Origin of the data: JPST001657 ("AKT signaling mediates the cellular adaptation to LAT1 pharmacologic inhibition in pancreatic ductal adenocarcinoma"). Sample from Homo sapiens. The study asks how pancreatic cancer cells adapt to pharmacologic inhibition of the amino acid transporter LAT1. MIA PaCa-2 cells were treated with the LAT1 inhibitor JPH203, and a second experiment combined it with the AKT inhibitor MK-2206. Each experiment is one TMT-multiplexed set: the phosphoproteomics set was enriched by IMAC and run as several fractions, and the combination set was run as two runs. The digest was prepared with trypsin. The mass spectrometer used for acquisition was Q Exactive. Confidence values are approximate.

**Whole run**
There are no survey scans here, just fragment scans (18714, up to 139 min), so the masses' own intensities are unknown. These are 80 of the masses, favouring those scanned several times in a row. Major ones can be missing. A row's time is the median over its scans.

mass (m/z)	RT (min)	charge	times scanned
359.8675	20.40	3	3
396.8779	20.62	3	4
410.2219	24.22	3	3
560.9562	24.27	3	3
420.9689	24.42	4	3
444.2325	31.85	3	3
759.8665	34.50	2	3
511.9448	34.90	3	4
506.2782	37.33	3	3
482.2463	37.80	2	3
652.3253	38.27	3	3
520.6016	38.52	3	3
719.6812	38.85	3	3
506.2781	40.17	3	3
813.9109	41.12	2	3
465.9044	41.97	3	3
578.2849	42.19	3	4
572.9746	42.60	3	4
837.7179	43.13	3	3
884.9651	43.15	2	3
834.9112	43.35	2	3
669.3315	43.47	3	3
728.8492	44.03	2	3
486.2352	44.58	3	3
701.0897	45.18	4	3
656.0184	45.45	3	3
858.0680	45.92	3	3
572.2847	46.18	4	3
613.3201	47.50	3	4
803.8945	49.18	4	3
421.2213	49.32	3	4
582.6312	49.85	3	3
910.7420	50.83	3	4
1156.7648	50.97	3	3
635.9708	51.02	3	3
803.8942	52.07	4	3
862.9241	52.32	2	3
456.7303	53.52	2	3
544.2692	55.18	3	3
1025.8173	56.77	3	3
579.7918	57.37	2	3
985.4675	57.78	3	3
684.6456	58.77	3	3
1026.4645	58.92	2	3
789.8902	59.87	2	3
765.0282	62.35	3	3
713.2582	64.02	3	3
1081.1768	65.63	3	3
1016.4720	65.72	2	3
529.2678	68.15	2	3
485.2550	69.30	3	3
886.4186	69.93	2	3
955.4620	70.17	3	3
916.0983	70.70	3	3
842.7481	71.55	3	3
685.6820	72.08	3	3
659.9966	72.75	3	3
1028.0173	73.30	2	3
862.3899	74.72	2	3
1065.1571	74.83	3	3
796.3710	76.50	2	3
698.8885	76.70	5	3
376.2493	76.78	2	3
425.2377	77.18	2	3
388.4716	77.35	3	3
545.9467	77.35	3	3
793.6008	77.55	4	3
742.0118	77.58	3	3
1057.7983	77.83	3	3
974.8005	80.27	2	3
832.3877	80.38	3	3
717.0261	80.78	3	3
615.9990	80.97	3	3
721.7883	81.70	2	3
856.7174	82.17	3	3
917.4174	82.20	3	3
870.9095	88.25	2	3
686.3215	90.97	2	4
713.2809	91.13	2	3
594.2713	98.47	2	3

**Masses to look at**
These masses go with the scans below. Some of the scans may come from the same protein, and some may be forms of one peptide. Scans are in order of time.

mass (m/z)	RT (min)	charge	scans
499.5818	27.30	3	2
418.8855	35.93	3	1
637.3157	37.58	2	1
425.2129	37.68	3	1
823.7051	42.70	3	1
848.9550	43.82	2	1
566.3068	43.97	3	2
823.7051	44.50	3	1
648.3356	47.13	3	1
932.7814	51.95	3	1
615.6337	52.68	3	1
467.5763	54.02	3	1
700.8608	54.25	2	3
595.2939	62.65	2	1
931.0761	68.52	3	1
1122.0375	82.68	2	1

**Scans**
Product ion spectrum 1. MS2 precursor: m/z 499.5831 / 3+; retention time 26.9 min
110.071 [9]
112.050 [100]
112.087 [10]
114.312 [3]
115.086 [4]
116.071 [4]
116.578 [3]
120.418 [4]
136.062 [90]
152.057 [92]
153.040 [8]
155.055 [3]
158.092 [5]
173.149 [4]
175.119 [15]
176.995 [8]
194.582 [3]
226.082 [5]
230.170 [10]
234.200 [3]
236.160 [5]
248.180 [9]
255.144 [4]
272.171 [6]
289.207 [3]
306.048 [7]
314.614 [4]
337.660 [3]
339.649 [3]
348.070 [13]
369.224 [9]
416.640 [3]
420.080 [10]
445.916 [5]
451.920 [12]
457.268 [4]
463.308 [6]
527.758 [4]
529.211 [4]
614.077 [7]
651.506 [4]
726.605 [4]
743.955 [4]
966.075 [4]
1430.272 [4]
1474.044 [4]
Fragment matches: -
Peptide call: none found

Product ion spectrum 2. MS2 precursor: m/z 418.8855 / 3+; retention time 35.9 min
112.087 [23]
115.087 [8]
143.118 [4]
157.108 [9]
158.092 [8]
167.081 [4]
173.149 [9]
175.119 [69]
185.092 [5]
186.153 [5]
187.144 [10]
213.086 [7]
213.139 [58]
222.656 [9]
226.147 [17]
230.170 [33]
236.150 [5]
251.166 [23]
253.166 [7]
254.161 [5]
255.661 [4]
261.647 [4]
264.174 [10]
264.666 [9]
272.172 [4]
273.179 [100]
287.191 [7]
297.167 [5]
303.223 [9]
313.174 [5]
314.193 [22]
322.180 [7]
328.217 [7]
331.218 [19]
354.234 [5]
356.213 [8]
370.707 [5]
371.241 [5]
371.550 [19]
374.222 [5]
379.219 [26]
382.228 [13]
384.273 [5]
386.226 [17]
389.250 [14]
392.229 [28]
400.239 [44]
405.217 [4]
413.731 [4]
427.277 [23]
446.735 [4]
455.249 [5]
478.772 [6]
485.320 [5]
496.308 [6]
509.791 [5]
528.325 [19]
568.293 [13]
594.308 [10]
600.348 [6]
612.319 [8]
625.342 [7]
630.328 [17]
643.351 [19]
Fragment matches:
  175.119 y1
  222.656 y3 2+
  273.179 y4 2+
  379.219 y6 2+
  331.218 b1
  157.108 y1-H2O
  158.092 y1-NH3
  314.193 y2-NH3
  427.277 y3-NH3
  528.325 y4-NH3
  264.174 y4-H2O 2+
  264.666 y4-NH3 2+
  643.351 y5-NH3
  322.180 y5-NH3 2+
  370.707 y6-NH3 2+
  413.731 y7-H3PO4 2+
  400.239 b2-H3PO4
  612.319 b4-H3PO4
  303.223 a1
  386.226 prec-H3PO4 3+
  185.092 internal-PD-CO
  213.086 internal-PD
  371.241 internal-TLR
  112.087 Imm-R-NH3
  230.170 intact tag
Peptide call: (tmt)-TS(ph)PDTLRR, probability 95%
Protein: Serine/arginine-rich splicing factor 2 (SRSF2, Q01130)

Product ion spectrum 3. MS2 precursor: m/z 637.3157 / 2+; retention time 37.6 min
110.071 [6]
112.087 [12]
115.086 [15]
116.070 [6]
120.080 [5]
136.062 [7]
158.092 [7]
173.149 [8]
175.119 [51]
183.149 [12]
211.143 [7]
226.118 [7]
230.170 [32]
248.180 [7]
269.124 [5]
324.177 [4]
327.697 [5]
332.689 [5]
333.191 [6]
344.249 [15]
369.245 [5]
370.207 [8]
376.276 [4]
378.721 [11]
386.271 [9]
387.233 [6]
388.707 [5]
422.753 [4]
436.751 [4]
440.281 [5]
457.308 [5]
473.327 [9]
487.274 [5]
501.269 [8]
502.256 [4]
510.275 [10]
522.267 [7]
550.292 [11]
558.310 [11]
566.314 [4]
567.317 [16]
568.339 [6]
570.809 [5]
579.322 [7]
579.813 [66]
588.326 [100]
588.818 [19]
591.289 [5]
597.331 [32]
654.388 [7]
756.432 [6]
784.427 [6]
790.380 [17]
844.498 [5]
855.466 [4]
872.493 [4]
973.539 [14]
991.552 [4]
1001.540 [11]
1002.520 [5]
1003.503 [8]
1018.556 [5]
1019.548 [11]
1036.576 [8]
Fragment matches:
  175.119 y1
  522.267 y4
  386.271 b1
  457.308 b2
  158.092 y1-NH3
  591.289 y5-H3PO4
  790.380 y7-H3PO4
  440.281 b2-NH3
  568.339 b3-NH3
  654.388 b4-H3PO4
  327.697 b4-H3PO4 2+
  872.493 b6-H3PO4
  436.751 b6-H3PO4 2+
  1001.540 b7-H3PO4
  501.269 b7-H3PO4 2+
  588.326 prec-H3PO4 2+
  112.087 Imm-R-NH3
  120.080 Imm-F
  230.170 intact tag
Peptide call: (tmt)-RAQS(ph)FAER, probability 99%
Protein: Phosphoribosyl pyrophosphate synthase-associated protein 2 (PRPSAP2, O60256)

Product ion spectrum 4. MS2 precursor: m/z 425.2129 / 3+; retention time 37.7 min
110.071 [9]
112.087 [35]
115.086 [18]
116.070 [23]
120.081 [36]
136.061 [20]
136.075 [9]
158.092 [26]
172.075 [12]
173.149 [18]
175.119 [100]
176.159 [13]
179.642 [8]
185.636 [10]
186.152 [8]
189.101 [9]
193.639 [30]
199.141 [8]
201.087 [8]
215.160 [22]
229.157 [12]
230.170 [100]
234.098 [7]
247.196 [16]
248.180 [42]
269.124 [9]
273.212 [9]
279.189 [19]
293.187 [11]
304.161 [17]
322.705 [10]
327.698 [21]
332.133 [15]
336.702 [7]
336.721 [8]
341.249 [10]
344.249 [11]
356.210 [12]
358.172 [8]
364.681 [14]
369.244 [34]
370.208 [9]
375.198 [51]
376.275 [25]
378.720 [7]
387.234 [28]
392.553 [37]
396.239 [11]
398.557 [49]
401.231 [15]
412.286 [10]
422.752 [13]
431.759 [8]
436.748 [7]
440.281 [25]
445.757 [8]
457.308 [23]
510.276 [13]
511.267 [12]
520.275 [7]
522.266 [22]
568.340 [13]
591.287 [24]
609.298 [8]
The same neutral mass as scan 3, at another charge and at about the same time. Recurring here: that scan's b2, y1 and y4.
Fragment matches:
  175.119 y1
  304.161 y2
  375.198 y3
  522.266 y4
  193.639 b1 2+
  457.308 b2
  229.157 b2 2+
  293.187 b3 2+
  158.092 y1-NH3
  358.172 y3-NH3
  591.287 y5-H3PO4
  440.281 b2-NH3
  568.340 b3-NH3
  327.698 b4-H3PO4 2+
  401.231 b5-H3PO4 2+
  436.748 b6-H3PO4 2+
  392.553 prec-H3PO4 3+
  112.087 Imm-R-NH3
  120.081 Imm-F
  230.170 intact tag
Peptide call: (tmt)-RAQS(ph)FAER, probability 99%
Protein: Phosphoribosyl pyrophosphate synthase-associated protein 2 (PRPSAP2, O60256)

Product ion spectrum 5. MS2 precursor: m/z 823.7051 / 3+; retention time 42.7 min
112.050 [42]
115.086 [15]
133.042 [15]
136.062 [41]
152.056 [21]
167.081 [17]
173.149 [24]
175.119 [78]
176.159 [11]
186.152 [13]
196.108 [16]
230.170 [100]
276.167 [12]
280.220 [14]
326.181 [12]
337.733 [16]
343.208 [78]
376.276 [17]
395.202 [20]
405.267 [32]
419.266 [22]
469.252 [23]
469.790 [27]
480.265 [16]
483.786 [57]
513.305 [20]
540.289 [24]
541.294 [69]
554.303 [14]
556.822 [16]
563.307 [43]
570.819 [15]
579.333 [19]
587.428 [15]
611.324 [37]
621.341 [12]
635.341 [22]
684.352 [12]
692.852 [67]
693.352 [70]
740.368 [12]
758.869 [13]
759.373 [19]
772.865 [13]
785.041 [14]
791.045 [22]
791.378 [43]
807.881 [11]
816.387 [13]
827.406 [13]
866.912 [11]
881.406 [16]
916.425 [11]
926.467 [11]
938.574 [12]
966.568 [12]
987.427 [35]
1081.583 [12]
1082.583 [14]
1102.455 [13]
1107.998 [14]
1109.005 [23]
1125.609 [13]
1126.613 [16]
Fragment matches:
  175.119 y1
  343.208 y3
  587.428 b1
  337.733 b2 2+
  419.266 b3 2+
  966.568 b4
  483.786 b4 2+
  570.819 b6 2+
  635.341 b7 2+
  692.852 b8 2+
  772.865 b9 2+
  816.387 b10 2+
  916.425 b12 2+
  326.181 y3-NH3
  469.252 y5-H3PO4
  540.289 y6-H3PO4
  611.324 y7-H3PO4
  740.368 y8-H3PO4
  827.406 y9-H3PO4
  987.427 y10-H3PO4
  1102.455 y11-H3PO4
  807.881 b10-NH3 2+
  938.574 a4
  791.045 prec-H3PO4 3+
  133.042 Imm-C(cam)
  230.170 intact tag
  693.352 b8 2+ isotope
  791.378 prec-H3PO4 3+ isotope
Peptide call: (tmt)-K(tmt)SYESSEDC(cam)SEAAGS(ph)PAR, probability 99%
Protein: RNA demethylase ALKBH5 (ALKBH5, Q6P6C2)

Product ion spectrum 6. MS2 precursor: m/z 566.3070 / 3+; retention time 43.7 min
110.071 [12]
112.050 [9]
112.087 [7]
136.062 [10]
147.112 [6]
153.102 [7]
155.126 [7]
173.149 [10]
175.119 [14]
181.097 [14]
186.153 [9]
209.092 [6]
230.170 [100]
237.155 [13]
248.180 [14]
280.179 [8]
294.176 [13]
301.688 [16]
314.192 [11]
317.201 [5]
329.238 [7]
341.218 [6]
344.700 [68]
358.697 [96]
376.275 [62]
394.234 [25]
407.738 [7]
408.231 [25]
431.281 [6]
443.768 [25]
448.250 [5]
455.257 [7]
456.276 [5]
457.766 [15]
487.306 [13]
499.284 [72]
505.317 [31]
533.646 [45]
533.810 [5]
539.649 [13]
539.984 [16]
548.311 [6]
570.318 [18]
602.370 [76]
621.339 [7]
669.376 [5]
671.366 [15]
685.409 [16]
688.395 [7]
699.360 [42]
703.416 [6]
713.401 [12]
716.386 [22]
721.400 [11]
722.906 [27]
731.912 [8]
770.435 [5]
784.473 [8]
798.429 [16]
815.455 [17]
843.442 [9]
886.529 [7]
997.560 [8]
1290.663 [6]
Fragment matches:
  376.275 y1
  505.317 y2
  602.370 y3
  301.688 y3 2+
  317.201 b1
  237.155 b2 2+
  294.176 b3 2+
  716.386 b4
  358.697 b4 2+
  815.455 b5
  408.231 b5 2+
  457.766 b6 2+
  487.306 y2-H2O
  685.409 y4-H3PO4
  784.473 y5-H3PO4
  456.276 b2-NH3
  570.318 b3-NH3
  699.360 b4-NH3
  798.429 b5-NH3
  997.560 b7-H3PO4
  499.284 b7-H3PO4 2+
  688.395 a4
  533.646 prec-H3PO4 3+
  112.087 Imm-R-NH3
  230.170 intact tag
Peptide call: (tmt)-SRNEVVT(ph)PEK(tmt), probability 99%
Protein: BRCA1-associated RING domain protein 1 (BARD1, Q99728)

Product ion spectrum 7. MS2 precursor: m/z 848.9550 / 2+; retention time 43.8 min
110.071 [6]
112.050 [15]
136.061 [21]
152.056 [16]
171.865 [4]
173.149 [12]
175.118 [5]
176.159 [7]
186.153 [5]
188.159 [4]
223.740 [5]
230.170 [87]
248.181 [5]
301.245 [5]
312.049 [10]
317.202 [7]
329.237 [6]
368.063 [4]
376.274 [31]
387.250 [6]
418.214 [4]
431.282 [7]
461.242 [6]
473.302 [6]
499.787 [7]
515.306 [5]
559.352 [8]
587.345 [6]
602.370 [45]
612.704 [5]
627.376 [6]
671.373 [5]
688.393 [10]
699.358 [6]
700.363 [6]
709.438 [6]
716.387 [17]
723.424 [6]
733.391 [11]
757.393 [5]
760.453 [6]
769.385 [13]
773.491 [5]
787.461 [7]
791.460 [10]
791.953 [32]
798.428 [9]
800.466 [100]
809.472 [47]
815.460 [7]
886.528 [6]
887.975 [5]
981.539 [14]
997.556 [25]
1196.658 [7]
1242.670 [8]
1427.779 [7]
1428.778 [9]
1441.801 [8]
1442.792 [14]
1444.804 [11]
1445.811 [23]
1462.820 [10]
The same neutral mass as scan 6, in a different charge state and at about the same time. Shared peaks include that scan's b1, b4, b5, y1 and y3.
Fragment matches:
  376.274 y1
  602.370 y3
  317.202 b1
  473.302 b2
  587.345 b3
  716.387 b4
  815.460 b5
  699.358 b4-NH3
  798.428 b5-NH3
  997.556 b7-H3PO4
  559.352 a3
  688.393 a4
  787.461 a5
  230.170 intact tag
Peptide call: (tmt)-SRNEVVT(ph)PEK(tmt), probability 99%
Protein: BRCA1-associated RING domain protein 1 (BARD1, Q99728)

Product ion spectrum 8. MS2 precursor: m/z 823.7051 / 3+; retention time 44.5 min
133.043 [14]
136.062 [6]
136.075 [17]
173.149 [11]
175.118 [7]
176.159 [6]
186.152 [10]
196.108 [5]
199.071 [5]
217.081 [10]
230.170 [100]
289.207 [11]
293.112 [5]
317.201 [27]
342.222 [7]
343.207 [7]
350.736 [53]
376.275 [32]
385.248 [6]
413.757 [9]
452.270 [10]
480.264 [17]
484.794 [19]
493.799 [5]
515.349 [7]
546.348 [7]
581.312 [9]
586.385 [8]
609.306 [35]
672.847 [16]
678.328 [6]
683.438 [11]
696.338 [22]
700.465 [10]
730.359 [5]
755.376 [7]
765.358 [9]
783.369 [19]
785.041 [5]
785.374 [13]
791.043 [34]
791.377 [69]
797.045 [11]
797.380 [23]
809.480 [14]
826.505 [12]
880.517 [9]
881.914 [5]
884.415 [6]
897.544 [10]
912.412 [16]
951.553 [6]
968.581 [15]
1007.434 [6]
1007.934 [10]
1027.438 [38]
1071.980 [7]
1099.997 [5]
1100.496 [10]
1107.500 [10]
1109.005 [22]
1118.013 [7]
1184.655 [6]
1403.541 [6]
Fragment matches:
  376.275 y1
  700.465 y4
  350.736 y4 2+
  317.201 b1
  480.264 b2
  609.306 b3
  696.338 b4
  783.369 b5
  912.412 b6
  1027.438 b7
  1403.541 b10
  515.349 y2-NH3
  586.385 y3-NH3
  683.438 y4-NH3
  342.222 y4-NH3 2+
  385.248 y5-H3PO4 2+
  826.505 y6-H3PO4
  413.757 y6-H3PO4 2+
  897.544 y7-H3PO4
  968.581 y8-H3PO4
  484.794 y8-H3PO4 2+
  1184.655 y10-H3PO4
  672.847 y11-H3PO4 2+
  730.359 y12-H3PO4 2+
  881.914 y15-H3PO4 2+
  678.328 b4-H2O
  765.358 b5-H2O
  289.207 a1
  452.270 a2
  581.312 a3
  755.376 a5
  884.415 a6
  791.043 prec-H3PO4 3+
  199.071 internal-ES-H2O
  217.081 internal-ES
  293.112 internal-YE
  133.043 Imm-C(cam)
  136.075 Imm-Y
  230.170 intact tag
  791.377 prec-H3PO4 3+ isotope
Peptide call: (tmt)-SYESSEDC(cam)SEAAGS(ph)PARK(tmt), probability 99%
Protein: RNA demethylase ALKBH5 (ALKBH5, Q6P6C2)

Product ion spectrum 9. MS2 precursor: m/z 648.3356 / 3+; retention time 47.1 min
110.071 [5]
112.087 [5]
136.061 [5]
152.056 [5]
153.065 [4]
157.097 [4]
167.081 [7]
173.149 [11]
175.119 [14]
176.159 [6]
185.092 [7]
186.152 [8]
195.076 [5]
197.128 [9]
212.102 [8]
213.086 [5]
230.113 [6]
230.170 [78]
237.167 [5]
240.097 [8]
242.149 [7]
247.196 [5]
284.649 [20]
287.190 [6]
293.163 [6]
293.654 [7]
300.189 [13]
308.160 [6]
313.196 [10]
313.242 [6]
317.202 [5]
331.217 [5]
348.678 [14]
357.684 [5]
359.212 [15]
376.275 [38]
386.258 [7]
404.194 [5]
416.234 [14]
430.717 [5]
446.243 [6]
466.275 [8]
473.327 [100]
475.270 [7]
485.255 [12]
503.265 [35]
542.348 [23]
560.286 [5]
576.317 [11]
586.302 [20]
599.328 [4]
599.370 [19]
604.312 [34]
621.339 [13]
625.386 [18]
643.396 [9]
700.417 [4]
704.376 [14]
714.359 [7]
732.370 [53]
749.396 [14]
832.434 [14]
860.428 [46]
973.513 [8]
Fragment matches:
  376.275 y1
  473.327 y2
  237.167 y2 2+
  359.212 b1
  416.234 b2
  503.265 b3
  604.312 b4
  732.370 b5
  860.428 b6
  973.513 b7
  542.348 y3-H3PO4
  643.396 y4-H3PO4
  485.255 b3-H2O
  586.302 b4-H2O
  714.359 b5-H2O
  331.217 a1
  475.270 a3
  576.317 a4
  704.376 a5
  832.434 a6
  212.102 internal-TQ-H2O
  230.113 internal-TQ
  242.149 internal-QL
  230.170 intact tag
Peptide call: (tmt)-EGSTQQLQTTS(ph)PK(tmt), probability 90%
Protein: Isoform 3 of RNA-binding protein 26 (RBM26, Q5T8P6-3) (or a close relative)

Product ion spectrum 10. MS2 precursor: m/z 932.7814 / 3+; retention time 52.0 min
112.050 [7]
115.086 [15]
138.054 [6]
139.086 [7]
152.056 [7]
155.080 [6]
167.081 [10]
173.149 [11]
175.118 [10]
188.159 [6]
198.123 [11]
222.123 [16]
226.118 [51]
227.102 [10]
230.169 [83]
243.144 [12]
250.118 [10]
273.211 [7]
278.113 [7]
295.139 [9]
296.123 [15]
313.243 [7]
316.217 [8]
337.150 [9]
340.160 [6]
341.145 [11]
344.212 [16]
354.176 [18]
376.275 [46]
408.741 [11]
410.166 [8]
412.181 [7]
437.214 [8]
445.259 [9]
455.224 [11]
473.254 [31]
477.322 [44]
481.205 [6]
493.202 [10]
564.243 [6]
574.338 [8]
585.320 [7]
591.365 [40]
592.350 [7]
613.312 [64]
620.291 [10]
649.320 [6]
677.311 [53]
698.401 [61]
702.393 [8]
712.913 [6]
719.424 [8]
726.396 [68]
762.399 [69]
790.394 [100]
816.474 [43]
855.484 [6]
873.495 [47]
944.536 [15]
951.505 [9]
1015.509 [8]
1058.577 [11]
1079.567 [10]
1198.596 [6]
Fragment matches:
  376.275 y1
  477.322 y2
  591.365 y3
  719.424 y4
  816.474 y5
  408.741 y5 2+
  873.495 y6
  944.536 y7
  1058.577 y8
  344.212 b1
  473.254 b2
  620.291 b3
  677.311 b4
  790.394 b5
  1015.509 b7
  574.338 y3-NH3
  702.393 y4-NH3
  855.484 y6-H2O
  613.312 b4-CH4SO
  726.396 b5-CH4SO
  951.505 b7-CH4SO
  1079.567 b8-CH4SO
  316.217 a1
  445.259 a2
  649.320 a4
  762.399 a5
  155.080 internal-GP
  198.123 internal-PQ-CO
  226.118 internal-PQ
  227.102 internal-PE
  340.160 internal-PQN
  341.145 internal-PEN
  354.176 internal-PQQ
  412.181 internal-PENA
  455.224 internal-PQQT
  230.169 intact tag
Peptide call: (tmt)-NEM(ox)GIPQQTTS(ph)PENAGPQNTK(tmt), probability 65%; (tmt)-NEM(ox)GIPQQT(ph)TSPENAGPQNTK(tmt), probability 20%; (tmt)-NEM(ox)GIPQQTT(ph)SPENAGPQNTK(tmt), probability 15%
Protein: Disks large-associated protein 5 (DLGAP5, Q15398)

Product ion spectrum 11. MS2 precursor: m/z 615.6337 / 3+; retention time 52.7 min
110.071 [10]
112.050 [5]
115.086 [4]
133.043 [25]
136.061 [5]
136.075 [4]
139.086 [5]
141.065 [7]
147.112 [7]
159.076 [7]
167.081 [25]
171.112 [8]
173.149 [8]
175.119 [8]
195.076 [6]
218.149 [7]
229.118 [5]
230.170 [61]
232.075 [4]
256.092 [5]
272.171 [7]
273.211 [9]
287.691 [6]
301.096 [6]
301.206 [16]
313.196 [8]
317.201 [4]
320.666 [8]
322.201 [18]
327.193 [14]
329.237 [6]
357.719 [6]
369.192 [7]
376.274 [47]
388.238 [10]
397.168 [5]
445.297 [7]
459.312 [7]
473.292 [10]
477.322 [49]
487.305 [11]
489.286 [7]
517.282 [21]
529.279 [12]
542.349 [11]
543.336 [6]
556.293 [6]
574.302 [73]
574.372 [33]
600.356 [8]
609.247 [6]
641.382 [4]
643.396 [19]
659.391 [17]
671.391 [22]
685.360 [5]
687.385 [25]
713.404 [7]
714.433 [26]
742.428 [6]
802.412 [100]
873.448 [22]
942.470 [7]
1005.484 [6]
Fragment matches:
  376.274 y1
  477.322 y2
  574.372 y3
  287.691 y3 2+
  301.206 b1
  388.238 b2
  517.282 b3
  574.302 b4
  687.385 b5
  802.412 b6
  873.448 b7
  459.312 y2-H2O
  643.396 y4-H3PO4
  322.201 y4-H3PO4 2+
  714.433 y5-H3PO4
  357.719 y5-H3PO4 2+
  556.293 b4-H2O
  273.211 a1
  489.286 a3
  659.391 a5
  171.112 internal-GL
  229.118 internal-LD
  232.075 internal-AC(cam)
  133.043 Imm-C(cam)
  230.170 intact tag
Peptide call: (tmt)-ASEGLDAC(cam)AS(ph)PTK(tmt), probability 99%
Protein: Zinc finger protein 516 (ZNF516, Q92618)

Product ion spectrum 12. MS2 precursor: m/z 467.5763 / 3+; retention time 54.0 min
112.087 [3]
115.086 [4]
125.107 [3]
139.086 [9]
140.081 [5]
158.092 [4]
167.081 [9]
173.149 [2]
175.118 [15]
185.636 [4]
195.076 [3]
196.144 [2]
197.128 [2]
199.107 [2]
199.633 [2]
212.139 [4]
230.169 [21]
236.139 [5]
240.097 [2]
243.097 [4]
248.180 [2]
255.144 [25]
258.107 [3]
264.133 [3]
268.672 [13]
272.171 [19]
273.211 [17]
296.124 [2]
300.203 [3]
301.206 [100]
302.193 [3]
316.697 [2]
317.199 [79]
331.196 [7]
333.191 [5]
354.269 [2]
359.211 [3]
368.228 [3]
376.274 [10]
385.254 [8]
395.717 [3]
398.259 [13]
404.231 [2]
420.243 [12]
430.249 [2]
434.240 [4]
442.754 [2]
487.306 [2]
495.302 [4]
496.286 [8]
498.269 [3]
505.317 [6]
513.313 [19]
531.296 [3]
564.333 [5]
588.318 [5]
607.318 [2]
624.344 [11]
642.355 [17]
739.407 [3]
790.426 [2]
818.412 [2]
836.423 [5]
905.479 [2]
Fragment matches:
  175.118 y1
  272.171 y2
  385.254 y3
  513.313 y4
  642.355 y5
  739.407 y6
  301.206 b1
  398.259 b2
  158.092 y1-NH3
  255.144 y2-NH3
  368.228 y3-NH3
  495.302 y4-H2O
  496.286 y4-NH3
  624.344 y5-H2O
  905.479 y8-H3PO4
  564.333 b4-H3PO4
  790.426 b6-H3PO4
  273.211 a1
  240.097 internal-EQ-H2O
  258.107 internal-EQ
  112.087 Imm-R-NH3
  230.169 intact tag
Peptide call: (tmt)-APPS(ph)PEQLPR, probability 99%
Protein: Chromodomain-helicase-DNA-binding protein 5 (CHD5, Q8TDI0)

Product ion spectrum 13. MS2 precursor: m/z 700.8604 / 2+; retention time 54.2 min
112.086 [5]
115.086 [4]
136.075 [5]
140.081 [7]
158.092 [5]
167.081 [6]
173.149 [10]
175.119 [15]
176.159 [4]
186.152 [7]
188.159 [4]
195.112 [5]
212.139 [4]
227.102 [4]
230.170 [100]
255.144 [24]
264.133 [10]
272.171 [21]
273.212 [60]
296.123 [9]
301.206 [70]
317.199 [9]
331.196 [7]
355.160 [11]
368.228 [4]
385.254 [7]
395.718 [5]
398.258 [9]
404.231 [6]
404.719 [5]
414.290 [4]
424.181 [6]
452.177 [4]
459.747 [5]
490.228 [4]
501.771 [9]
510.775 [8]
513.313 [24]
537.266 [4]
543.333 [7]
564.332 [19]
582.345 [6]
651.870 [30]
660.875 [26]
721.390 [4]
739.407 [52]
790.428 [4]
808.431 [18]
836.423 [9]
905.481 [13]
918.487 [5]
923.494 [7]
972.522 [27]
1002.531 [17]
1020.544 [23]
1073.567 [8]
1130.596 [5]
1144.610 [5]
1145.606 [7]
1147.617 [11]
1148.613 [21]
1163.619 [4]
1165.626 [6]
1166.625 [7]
Same neutral mass as scan 12, in a different charge state and at about the same time. The peaks in common include scan 12's b1, b2, y1, y2, y3, y4 and y6.
Fragment matches:
  175.119 y1
  272.171 y2
  385.254 y3
  513.313 y4
  739.407 y6
  301.206 b1
  398.258 b2
  158.092 y1-NH3
  255.144 y2-NH3
  368.228 y3-NH3
  721.390 y6-H2O
  808.431 y7-H3PO4
  404.719 y7-H3PO4 2+
  905.481 y8-H3PO4
  1002.531 y9-H3PO4
  501.771 y9-H3PO4 2+
  564.332 b4-H3PO4
  790.428 b6-H3PO4
  918.487 b7-H3PO4
  273.212 a1
  651.870 prec-H3PO4 2+
  195.112 internal-PP
  227.102 internal-PE
  355.160 internal-PEQ
  112.086 Imm-R-NH3
  230.170 intact tag
Peptide call: (tmt)-APPS(ph)PEQLPR, probability 99%
Protein: Chromodomain-helicase-DNA-binding protein 5 (CHD5, Q8TDI0)

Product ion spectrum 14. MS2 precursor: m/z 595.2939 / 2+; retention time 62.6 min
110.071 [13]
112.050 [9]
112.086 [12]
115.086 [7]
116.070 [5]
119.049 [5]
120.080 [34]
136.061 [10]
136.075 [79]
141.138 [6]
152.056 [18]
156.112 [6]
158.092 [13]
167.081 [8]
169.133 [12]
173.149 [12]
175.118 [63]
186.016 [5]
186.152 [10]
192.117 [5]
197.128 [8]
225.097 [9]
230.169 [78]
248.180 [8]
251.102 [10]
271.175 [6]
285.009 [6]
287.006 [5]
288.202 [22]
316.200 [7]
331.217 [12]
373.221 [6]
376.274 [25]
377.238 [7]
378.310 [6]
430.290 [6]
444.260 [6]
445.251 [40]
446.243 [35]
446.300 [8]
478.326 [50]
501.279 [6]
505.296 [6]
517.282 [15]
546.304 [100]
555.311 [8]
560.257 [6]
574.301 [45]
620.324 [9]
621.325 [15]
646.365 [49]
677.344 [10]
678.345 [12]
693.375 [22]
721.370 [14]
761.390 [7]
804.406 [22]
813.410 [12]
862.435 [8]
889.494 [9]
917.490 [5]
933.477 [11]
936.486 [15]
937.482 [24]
Fragment matches:
  175.118 y1
  288.202 y2
  331.217 b1
  446.243 b2
  517.282 b3
  574.301 b4
  721.370 b5
  158.092 y1-NH3
  271.175 y2-NH3
  646.365 y6-H3PO4
  761.390 y7-H3PO4
  804.406 b6-H3PO4
  917.490 b7-H3PO4
  693.375 a5
  546.304 prec-H3PO4 2+
  112.086 Imm-R-NH3
  120.080 Imm-F
  230.169 intact tag
Peptide call: (tmt)-TDAGFT(ph)LR, probability 99%
Protein: Vinculin (VCL, P18206)

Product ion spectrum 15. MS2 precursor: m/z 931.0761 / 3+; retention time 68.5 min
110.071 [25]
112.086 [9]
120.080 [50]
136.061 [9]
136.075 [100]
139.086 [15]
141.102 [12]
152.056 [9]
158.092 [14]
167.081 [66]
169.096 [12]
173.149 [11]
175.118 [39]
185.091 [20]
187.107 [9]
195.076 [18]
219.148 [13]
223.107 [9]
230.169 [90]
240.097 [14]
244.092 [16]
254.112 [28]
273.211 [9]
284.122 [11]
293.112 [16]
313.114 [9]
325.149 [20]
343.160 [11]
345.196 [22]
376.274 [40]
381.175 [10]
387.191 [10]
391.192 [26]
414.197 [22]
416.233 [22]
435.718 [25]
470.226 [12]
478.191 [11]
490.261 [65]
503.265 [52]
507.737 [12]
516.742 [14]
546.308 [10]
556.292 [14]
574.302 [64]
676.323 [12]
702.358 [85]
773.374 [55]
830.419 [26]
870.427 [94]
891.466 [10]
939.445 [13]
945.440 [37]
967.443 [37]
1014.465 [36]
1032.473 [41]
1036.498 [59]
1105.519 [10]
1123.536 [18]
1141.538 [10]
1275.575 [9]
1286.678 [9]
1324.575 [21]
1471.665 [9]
Fragment matches:
  175.118 y1
  391.192 y3
  490.261 y4
  676.323 y6
  773.374 y7
  387.191 y7 2+
  870.427 y8
  435.718 y8 2+
  345.196 b1
  416.233 b2
  503.265 b3
  574.302 b4
  702.358 b5
  830.419 b6
  945.440 b7
  1032.473 b8
  1324.575 b10
  158.092 y1-NH3
  939.445 y9-H3PO4
  470.226 y9-H3PO4 2+
  1036.498 y10-H3PO4
  1123.536 y11-H3PO4
  556.292 b4-H2O
  1014.465 b8-H2O
  546.308 a4
  141.102 internal-PA-CO
  167.081 internal-SP-H2O
  169.096 internal-PA
  185.091 internal-SP
  187.107 internal-VS
  244.092 internal-QD
  284.122 internal-PAD
  293.112 internal-YE
  381.175 internal-PPAD
  112.086 Imm-R-NH3
  120.080 Imm-F
  136.075 Imm-Y
  230.169 intact tag
Peptide call: (tmt)-DASAQQDSYEFVSPS(ph)PPADVSER, probability 90%
Protein: BRCA1-associated RING domain protein 1 (BARD1, Q99728)

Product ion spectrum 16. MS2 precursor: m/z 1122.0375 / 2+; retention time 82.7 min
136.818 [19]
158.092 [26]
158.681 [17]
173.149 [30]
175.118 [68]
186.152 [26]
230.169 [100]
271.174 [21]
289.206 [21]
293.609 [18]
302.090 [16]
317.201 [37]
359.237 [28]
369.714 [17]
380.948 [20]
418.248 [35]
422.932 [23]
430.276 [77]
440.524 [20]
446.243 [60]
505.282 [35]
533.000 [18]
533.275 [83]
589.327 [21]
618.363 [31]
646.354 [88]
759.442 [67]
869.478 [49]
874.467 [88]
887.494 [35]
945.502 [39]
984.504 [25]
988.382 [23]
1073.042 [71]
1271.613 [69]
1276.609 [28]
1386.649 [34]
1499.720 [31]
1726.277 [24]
Fragment matches:
  175.118 y1
  359.237 y3
  430.276 y4
  317.201 b1
  446.243 b2
  533.275 b3
  646.354 b4
  759.442 b5
  874.467 b6
  945.502 b7
  1276.609 b10
  158.092 y1-NH3
  271.174 y2-NH3
  869.478 y8-H3PO4
  984.504 y9-H3PO4
  1271.613 y12-H3PO4
  1386.649 y13-H3PO4
  1499.720 y14-H3PO4
  289.206 a1
  418.248 a2
  505.282 a3
  618.363 a4
  1073.042 prec-H3PO4 2+
  230.169 intact tag
Peptide call: (tmt)-SESLIDASEDS(ph)QLEAAIR, probability 95%
Protein: UBX domain-containing protein 7 (UBXN7, O94888)

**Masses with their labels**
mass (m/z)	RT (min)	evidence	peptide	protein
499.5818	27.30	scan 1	unknown	-
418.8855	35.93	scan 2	(tmt)-TS(ph)PDTLRR	SRSF2
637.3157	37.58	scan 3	(tmt)-RAQS(ph)FAER	PRPSAP2
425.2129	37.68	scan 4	(tmt)-RAQS(ph)FAER	PRPSAP2
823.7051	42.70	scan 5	(tmt)-K(tmt)SYESSEDC(cam)SEAAGS(ph)PAR	ALKBH5
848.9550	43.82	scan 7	(tmt)-SRNEVVT(ph)PEK(tmt)	BARD1
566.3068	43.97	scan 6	(tmt)-SRNEVVT(ph)PEK(tmt)	BARD1
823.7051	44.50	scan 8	(tmt)-SYESSEDC(cam)SEAAGS(ph)PARK(tmt)	ALKBH5
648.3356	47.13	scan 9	(tmt)-EGSTQQLQTTS(ph)PK(tmt)	RBM26 (or a close relative)
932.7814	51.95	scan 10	(tmt)-NEM(ox)GIPQQTTS(ph)PENAGPQNTK(tmt) (site uncertain)	DLGAP5
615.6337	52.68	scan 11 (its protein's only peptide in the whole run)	(tmt)-ASEGLDAC(cam)AS(ph)PTK(tmt)	ZNF516 (rests on one peptide)
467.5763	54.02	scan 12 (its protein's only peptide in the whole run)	(tmt)-APPS(ph)PEQLPR	CHD5 (rests on one peptide)
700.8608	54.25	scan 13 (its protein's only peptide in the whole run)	(tmt)-APPS(ph)PEQLPR	CHD5 (rests on one peptide)
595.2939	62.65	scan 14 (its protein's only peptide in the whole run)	(tmt)-TDAGFT(ph)LR	VCL (rests on one peptide)
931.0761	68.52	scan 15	(tmt)-DASAQQDSYEFVSPS(ph)PPADVSER	BARD1
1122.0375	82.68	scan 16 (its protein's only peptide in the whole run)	(tmt)-SESLIDASEDS(ph)QLEAAIR	UBXN7 (rests on one peptide)

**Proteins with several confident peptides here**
- Scans 5 and 8: 2 peptides of RNA demethylase ALKBH5 (ALKBH5, Q6P6C2). These scans cover residues 370-388 of its 394 residues.
- Scans 6, 7 and 15: 2 peptides of BRCA1-associated RING domain protein 1 (BARD1, Q99728). These scans cover residues 172-194 and 293-302 of its 777 residues.